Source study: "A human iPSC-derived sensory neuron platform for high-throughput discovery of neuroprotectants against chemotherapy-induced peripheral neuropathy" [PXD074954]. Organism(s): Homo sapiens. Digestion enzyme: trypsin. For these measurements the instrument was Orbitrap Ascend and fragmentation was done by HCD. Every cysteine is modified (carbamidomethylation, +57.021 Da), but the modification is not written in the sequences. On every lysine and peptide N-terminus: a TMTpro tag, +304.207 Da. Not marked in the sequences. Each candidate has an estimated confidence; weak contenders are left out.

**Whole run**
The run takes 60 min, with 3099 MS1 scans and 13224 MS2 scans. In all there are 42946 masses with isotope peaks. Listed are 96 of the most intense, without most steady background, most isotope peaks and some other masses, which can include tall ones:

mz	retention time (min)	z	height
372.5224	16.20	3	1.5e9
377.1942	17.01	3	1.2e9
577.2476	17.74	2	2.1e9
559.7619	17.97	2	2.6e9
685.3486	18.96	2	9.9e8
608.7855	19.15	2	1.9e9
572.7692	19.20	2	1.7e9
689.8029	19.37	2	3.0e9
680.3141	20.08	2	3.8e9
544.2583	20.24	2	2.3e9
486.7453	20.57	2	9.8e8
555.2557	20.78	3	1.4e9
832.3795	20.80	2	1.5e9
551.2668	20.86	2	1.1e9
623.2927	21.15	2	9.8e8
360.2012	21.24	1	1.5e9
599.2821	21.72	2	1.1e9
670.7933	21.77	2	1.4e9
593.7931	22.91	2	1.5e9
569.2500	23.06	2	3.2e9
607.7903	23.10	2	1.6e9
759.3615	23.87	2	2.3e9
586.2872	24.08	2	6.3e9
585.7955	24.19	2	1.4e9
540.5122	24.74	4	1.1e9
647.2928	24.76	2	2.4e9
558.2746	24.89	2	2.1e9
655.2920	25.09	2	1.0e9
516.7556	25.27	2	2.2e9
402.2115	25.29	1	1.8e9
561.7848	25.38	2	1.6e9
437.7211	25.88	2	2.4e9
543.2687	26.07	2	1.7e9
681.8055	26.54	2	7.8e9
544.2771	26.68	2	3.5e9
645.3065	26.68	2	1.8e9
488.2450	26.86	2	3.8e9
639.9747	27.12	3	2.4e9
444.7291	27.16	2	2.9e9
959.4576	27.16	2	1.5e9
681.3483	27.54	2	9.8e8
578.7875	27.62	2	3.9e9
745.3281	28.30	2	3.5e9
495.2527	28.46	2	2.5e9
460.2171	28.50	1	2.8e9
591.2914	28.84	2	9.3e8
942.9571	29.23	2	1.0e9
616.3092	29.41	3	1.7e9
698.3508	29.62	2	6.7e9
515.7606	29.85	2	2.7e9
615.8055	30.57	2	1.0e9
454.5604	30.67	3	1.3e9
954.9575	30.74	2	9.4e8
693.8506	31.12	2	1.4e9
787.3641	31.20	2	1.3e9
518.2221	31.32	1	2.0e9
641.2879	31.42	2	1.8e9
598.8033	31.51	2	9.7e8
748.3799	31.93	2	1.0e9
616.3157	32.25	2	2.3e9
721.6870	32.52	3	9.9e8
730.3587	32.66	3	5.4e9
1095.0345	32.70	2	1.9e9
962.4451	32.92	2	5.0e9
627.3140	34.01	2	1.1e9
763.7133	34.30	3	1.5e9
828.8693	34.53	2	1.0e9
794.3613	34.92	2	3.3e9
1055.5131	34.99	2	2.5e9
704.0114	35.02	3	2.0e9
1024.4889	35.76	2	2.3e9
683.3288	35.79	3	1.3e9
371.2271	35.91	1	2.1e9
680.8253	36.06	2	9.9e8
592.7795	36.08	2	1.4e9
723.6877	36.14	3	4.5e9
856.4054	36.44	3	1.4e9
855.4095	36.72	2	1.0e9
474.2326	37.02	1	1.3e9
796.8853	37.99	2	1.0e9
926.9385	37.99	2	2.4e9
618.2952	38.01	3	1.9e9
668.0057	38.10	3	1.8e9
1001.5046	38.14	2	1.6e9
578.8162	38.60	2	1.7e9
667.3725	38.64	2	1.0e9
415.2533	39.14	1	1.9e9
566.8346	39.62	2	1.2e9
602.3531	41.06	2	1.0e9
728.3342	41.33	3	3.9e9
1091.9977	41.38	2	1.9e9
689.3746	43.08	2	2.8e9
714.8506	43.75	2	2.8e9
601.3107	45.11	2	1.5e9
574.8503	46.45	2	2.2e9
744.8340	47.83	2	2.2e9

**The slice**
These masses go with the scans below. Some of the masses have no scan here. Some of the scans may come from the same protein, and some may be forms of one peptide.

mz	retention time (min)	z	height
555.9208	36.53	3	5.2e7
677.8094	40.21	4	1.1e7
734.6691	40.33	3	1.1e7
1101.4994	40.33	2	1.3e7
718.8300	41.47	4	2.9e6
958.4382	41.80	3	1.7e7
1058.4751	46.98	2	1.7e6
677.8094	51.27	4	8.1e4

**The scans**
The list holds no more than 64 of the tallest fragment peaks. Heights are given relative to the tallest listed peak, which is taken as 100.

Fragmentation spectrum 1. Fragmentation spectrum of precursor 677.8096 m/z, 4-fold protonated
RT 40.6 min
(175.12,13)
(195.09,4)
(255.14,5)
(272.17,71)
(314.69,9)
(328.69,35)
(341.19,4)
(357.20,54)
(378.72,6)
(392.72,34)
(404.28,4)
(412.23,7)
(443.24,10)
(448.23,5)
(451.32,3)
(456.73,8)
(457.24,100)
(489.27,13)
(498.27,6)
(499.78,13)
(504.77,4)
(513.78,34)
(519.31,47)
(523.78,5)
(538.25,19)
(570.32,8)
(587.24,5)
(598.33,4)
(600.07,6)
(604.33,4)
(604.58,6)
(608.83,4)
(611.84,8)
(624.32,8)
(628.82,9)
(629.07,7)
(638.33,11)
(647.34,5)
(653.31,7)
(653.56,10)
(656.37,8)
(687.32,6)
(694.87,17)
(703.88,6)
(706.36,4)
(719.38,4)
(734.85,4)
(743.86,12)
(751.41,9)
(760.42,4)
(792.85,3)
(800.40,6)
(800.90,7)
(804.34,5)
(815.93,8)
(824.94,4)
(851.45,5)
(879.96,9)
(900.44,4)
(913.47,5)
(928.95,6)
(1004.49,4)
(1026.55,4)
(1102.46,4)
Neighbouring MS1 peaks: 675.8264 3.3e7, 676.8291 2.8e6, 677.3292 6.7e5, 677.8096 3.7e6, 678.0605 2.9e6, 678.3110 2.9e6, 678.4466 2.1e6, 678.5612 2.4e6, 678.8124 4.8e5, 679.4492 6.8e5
Top candidate: VDHGAEIITQS[Phospho]PGRS[Phospho]SVAS[Phospho]PR (confidence 0.55); VDHGAEIIT[Phospho]QSPGRS[Phospho]SVAS[Phospho]PR (confidence 0.30); VDHGAEIITQS[Phospho]PGRSS[Phospho]VAS[Phospho]PR (confidence 0.10)
Annotated peaks for the first candidate:
175.12  y1
195.09  internal-HG
255.14  y2-17
272.17  y2
328.69  b3(2+)
341.19  y3-98
357.20  b4(2+)
392.72  b5(2+)
404.28  b1
412.23  y4-98
448.23  b6-18(2+)
457.24  b6(2+)
504.77  b7-18(2+)
513.78  b7(2+)
519.31  b2
538.25  y10-98(2+)
570.32  b8(2+)
587.24  y10(2+)
598.33  y6-98
611.84  b9-18(2+)
653.31  p-98(4+)
653.56  p-98(4+) M+1
656.37  b3
719.38  b11-98(2+)
792.85  y14-98(2+)
913.47  b6
1026.55  b7

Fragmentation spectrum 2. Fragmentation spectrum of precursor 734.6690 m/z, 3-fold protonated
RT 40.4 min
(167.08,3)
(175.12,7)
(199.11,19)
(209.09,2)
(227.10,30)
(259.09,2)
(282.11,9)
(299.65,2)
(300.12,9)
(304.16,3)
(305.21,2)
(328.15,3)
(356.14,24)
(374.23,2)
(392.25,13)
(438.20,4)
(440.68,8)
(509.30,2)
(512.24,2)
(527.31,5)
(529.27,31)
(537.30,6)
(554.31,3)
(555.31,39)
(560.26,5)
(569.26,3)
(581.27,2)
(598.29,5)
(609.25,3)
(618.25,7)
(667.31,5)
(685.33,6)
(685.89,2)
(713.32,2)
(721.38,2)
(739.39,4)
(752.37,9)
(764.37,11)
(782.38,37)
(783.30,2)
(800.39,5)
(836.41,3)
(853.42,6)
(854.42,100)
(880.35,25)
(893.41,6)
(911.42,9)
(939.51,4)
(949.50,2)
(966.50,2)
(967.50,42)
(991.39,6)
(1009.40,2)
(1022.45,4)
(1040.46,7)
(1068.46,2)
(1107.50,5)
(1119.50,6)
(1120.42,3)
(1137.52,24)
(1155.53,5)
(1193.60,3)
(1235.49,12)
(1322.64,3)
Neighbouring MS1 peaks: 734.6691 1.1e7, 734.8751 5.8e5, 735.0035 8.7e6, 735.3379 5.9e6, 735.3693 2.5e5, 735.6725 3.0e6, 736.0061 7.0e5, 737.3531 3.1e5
Top candidate: SYPSDLPEEPSS[Phospho]PQER (confidence 0.98)
Annotated peaks:
175.12  y1
199.11  internal-PE-28
209.09  internal-PE-18
227.10  internal-PE
259.09  internal-EE
282.11  internal-PSD-18
299.65  y5-98(2+)
300.12  internal-PSD
304.16  y2
305.21  whole tag
356.14  internal-PEE
392.25  b1
440.68  y7(2+)
512.24  y4-17
527.31  a2
529.27  y4
537.30  b2-18
555.31  b2
569.26  y10-98(2+)
598.29  y5-98
609.25  y10-18(2+)
618.25  y10(2+)
685.33  y6-98
721.38  b4-18
739.39  b4
782.38  y7-98
783.30  y6
836.41  b5-18
854.42  b5
880.35  y7
911.42  y8-98
939.51  a6
949.50  b6-18
967.50  b6
991.39  y8-18
1009.40  y8
1040.46  y9-98
1137.52  y10-98
1193.60  b8
1235.49  y10
1322.64  b9

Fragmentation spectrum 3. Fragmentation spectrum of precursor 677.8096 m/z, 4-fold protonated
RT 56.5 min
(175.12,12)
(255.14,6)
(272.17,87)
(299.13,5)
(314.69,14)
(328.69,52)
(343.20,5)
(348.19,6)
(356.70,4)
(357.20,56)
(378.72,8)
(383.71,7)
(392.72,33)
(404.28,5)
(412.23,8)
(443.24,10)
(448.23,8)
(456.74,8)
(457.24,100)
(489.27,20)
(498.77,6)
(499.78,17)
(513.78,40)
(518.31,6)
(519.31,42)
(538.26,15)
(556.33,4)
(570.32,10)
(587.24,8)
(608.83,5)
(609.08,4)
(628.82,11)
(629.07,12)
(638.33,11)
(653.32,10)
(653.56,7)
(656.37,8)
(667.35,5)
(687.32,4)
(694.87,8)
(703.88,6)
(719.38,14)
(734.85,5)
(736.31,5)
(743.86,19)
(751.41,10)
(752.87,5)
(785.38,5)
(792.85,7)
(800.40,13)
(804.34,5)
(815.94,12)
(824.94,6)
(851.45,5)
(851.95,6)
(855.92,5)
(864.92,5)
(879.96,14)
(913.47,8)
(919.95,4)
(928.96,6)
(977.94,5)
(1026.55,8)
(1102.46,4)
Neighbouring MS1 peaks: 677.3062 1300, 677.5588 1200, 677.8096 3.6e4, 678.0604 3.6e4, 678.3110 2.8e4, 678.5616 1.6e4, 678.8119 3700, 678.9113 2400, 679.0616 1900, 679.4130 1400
Top candidate: VDHGAEIITQS[Phospho]PGRS[Phospho]SVAS[Phospho]PR (confidence 0.50); VDHGAEIITQS[Phospho]PGRSS[Phospho]VAS[Phospho]PR (confidence 0.40)
Annotated peaks for the first candidate:
175.12  y1
255.14  y2-17
272.17  y2
328.69  b3(2+)
348.19  b4-18(2+)
357.20  b4(2+)
383.71  b5-18(2+)
392.72  b5(2+)
404.28  b1
412.23  y4-98
448.23  b6-18(2+)
457.24  b6(2+)
513.78  b7(2+)
519.31  b2
538.26  y10-98(2+)
570.32  b8(2+)
587.24  y10(2+)
653.32  p-98(4+)
653.56  p-98(4+) M+1
656.37  b3
719.38  b11-98(2+)
736.31  y13-98(2+)
792.85  y14-98(2+)
913.47  b6
977.94  y18-98(2+)
1026.55  b7

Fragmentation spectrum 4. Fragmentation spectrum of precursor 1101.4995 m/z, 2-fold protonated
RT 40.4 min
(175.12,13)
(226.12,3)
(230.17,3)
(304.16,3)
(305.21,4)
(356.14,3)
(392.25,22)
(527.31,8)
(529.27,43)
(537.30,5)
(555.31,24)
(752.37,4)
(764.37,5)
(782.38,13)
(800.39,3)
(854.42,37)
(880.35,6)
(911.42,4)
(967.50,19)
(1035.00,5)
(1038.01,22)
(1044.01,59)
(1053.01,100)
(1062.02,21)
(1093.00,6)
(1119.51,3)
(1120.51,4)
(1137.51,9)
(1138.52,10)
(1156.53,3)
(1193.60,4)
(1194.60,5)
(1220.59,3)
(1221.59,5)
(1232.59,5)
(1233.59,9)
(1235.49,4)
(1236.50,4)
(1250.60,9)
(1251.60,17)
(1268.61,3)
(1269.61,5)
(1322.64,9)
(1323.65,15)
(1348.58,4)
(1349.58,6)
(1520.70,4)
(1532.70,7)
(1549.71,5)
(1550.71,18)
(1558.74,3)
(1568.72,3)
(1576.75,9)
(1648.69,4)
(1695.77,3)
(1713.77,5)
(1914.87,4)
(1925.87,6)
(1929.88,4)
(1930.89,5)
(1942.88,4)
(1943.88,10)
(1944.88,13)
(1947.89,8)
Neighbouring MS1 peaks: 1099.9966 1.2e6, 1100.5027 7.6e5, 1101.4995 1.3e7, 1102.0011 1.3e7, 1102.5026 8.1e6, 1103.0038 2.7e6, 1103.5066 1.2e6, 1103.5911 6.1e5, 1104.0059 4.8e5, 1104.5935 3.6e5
Same neutral mass as scan 2, at another charge and at about the same time. Recurring here: scan 2's b6, b8, b9, y1, y2, y4, y7 and y10.
Top candidate: SYPSDLPEEPSS[Phospho]PQER (confidence 0.95); SYPSDLPEEPS[Phospho]SPQER (confidence 0.05)
Annotated peaks for the first candidate:
175.12  y1
304.16  y2
305.21  whole tag
356.14  internal-PEE
392.25  b1
527.31  a2
529.27  y4
537.30  b2-18
555.31  b2
782.38  y7-98
854.42  b5
880.35  y7
911.42  y8-98
967.50  b6
1093.00  p-17(2+)
1137.51  y10-98
1138.52  y10-98 M+1
1193.60  b8
1194.60  b8 M+1
1235.49  y10
1236.50  y10 M+1
1250.60  y11-98
1322.64  b9
1348.58  y11
1549.71  y14-98

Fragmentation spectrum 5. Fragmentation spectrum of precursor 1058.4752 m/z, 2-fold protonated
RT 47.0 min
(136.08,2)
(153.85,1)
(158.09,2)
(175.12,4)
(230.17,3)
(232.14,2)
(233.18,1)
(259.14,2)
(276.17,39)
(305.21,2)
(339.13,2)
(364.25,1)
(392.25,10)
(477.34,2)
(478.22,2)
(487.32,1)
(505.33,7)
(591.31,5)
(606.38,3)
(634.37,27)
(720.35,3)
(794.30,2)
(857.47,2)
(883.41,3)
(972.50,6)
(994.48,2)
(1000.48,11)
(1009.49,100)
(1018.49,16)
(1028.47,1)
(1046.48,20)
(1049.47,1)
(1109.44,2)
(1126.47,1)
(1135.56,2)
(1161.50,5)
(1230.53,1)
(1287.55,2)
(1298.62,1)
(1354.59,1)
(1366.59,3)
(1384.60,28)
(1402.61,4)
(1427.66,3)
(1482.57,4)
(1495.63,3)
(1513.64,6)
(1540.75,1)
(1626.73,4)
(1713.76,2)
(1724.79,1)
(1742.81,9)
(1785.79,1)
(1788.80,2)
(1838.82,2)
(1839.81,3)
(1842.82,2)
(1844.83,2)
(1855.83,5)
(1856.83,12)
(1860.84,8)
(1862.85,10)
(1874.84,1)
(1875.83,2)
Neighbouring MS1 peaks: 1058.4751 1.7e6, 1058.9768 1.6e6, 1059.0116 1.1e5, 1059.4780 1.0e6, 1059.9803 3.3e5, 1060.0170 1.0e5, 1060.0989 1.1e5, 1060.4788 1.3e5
Top candidate: SIEPGS[Phospho]DYYELSDTR (confidence 0.99)
Annotated peaks:
136.08  Y immonium
158.09  y1-17
175.12  y1
259.14  y2-17
276.17  y2
305.21  whole tag
364.25  a1
392.25  b1
477.34  a2
478.22  y4
487.32  b2-18
505.33  b2
591.31  y5
606.38  a3
634.37  b3
720.35  y6
857.47  b6-98
883.41  y7
972.50  b7-98
1009.49  p-98(2+)
1028.47  y8-18
1046.48  y8
1049.47  p-18(2+)
1135.56  b8-98
1161.50  y9
1230.53  y10-98
1287.55  y11-98
1298.62  b9-98
1384.60  y12-98
1427.66  b10-98
1482.57  y12
1513.64  y13-98
1540.75  b11-98
1626.73  y14-98
1742.81  b13-98

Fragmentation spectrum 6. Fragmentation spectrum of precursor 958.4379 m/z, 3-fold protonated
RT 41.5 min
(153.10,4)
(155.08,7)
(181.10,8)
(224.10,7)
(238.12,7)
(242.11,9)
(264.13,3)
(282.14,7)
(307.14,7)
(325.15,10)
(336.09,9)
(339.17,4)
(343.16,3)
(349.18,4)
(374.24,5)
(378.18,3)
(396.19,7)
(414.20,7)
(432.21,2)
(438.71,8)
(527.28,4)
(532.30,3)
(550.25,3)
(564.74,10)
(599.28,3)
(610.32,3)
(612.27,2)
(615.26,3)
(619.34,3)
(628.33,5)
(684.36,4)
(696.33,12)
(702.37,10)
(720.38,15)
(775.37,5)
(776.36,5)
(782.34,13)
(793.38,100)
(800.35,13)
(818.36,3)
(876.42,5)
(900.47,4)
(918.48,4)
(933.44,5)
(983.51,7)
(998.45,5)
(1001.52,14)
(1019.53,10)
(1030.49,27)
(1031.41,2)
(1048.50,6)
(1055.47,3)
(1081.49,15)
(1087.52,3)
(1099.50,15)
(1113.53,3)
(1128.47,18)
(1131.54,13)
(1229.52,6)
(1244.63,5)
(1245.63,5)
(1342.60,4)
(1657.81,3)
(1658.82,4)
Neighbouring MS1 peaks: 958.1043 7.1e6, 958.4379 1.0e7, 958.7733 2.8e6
Top candidate: S[Phospho]GTSTPTTPGSTAITPGT[Phospho]PPSYSSR with an M+1 precursor (confidence 0.85); SGT[Phospho]STPTTPGSTAITPGT[Phospho]PPSYSSR with an M+1 precursor (confidence 0.05)
Annotated peaks for the first candidate:
155.08  internal-PG
224.10  internal-PGS-18
242.11  internal-PGS
264.13  internal-PPS-18
282.14  internal-PPS
336.09  internal-PGT[Phospho]
343.16  internal-TPGS
349.18  y3
414.20  internal-PGSTA
438.71  y8-98(2+)
527.28  internal-PGSTAI
532.30  b3-98
564.74  y10(2+)
599.28  y5
612.27  b3-18
615.26  y11(2+)
619.34  b4-98
696.33  y6
720.38  b5-98
775.37  y7-18
776.36  y7-17
793.38  y7
800.35  b5-18
818.36  b5
876.42  y8-98
918.48  b7-98
933.44  y9-98
998.45  b7-18
1019.53  b8-98
1030.49  y10-98
1031.41  y9
1099.50  b8-18
1128.47  y10
1131.54  y11-98
1229.52  y11
1244.63  y12-98
1245.63  y12-98 M+1
1342.60  y12
1657.81  y17-98
1658.82  y17-98 M+1

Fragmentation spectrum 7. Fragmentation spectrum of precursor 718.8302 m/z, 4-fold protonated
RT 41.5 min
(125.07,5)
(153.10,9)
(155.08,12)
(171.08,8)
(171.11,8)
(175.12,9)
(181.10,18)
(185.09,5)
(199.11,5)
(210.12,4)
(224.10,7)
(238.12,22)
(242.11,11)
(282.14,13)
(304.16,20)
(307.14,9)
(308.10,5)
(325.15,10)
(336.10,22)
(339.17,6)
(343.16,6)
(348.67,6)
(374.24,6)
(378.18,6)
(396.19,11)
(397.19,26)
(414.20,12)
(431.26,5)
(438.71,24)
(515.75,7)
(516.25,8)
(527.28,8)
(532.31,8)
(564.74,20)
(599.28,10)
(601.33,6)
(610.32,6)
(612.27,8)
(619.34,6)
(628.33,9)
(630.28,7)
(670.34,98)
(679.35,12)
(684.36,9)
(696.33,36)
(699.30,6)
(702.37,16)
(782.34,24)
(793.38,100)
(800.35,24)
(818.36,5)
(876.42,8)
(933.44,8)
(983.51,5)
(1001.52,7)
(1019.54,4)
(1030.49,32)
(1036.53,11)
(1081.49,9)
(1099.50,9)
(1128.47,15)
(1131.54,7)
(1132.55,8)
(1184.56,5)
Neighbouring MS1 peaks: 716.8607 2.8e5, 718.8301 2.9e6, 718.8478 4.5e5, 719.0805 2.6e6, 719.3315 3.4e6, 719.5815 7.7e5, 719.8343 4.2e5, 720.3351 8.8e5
Top candidate: S[Phospho]GTSTPTTPGSTAITPGT[Phospho]PPSYSSR (confidence 0.98)
Annotated peaks:
155.08  internal-PG
171.11  internal-TP-28
175.12  y1
181.10  internal-TP-18
185.09  internal-PS
199.11  internal-TP
224.10  internal-PGS-18
242.11  internal-PGS
282.14  internal-PPS
336.10  internal-PGT[Phospho]
343.16  internal-TPGS
348.67  y6(2+)
397.19  y7(2+)
414.20  internal-PGSTA
431.26  b2-98
438.71  y8-98(2+)
515.75  y10-98(2+)
516.25  y10-98(2+) M+1
527.28  internal-PGSTAI
532.31  b3-98
564.74  y10(2+)
599.28  y5
612.27  b3-18
619.34  b4-98
630.28  b3
696.33  y6
699.30  b4-18
793.38  y7
800.35  b5-18
818.36  b5
876.42  y8-98
933.44  y9-98
1030.49  y10-98
1099.50  b8-18
1128.47  y10
1131.54  y11-98
1132.55  y11-98 M+1

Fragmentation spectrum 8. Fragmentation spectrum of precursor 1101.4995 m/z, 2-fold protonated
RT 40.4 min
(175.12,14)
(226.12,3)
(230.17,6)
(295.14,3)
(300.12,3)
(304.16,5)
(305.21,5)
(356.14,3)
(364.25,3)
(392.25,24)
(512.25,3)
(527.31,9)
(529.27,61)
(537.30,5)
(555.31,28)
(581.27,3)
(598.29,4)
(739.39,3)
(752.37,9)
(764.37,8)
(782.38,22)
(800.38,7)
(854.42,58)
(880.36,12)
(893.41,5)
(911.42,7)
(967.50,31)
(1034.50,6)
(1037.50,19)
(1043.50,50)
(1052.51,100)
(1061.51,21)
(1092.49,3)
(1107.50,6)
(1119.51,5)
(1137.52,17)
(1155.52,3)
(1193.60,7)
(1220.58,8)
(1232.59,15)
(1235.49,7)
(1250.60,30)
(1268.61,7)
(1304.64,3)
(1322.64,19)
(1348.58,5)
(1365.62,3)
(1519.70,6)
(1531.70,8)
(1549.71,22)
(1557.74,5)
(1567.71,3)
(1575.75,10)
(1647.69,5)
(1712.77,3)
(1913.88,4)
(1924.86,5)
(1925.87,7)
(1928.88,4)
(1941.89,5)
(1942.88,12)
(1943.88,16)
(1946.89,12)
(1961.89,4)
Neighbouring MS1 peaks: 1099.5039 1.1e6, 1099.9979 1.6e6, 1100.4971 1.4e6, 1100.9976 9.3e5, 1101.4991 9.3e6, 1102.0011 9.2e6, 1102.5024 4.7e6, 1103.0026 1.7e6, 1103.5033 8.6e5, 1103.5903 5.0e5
Same precursor as scan 4 and at about the same time. Recurring here: that scan's b8, b9, y1, y2, y4, y7, y10 and y11.
Top candidate: SYPSDLPEEPSS[Phospho]PQER (confidence 0.95)
Annotated peaks:
175.12  y1
226.12  internal-PQ
300.12  internal-PSD
304.16  y2
305.21  whole tag
356.14  internal-PEE
364.25  a1
392.25  b1
512.25  y4-17
527.31  a2
529.27  y4
537.30  b2-18
555.31  b2
598.29  y5-98
739.39  b4
782.38  y7-98
854.42  b5
880.36  y7
911.42  y8-98
967.50  b6
1052.51  p-98(2+)
1092.49  p-18(2+)
1137.52  y10-98
1193.60  b8
1235.49  y10
1250.60  y11-98
1304.64  b9-18
1322.64  b9
1348.58  y11
1365.62  y12-98
1549.71  y14-98
1575.75  b12-98
1647.69  y14
1712.77  y15-98

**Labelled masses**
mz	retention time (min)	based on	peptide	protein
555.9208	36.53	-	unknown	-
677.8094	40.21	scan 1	VDHGAEIITQS[Phospho]PGRS[Phospho]SVAS[Phospho]PR (site uncertain)	MAP2
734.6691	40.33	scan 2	SYPSDLPEEPSS[Phospho]PQER	MAP2
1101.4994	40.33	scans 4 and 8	SYPSDLPEEPSS[Phospho]PQER	MAP2
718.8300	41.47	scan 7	S[Phospho]GTSTPTTPGSTAITPGT[Phospho]PPSYSSR	MAP2
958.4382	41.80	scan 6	S[Phospho]GTSTPTTPGSTAITPGT[Phospho]PPSYSSR with an M+1 precursor (site uncertain)	MAP2
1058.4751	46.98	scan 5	SIEPGS[Phospho]DYYELSDTR	MAP2
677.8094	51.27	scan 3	VDHGAEIITQS[Phospho]PGRS[Phospho]SVAS[Phospho]PR (site uncertain)	MAP2

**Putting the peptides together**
- Scans 1, 2, 3, 4, 5, 6, 7 and 8: 4 peptides of Microtubule-associated protein 2 (MAP2, P11137). These scans cover residues 585-599, 643-658, 1588-1612 and 1772-1792 of its 1827 residues.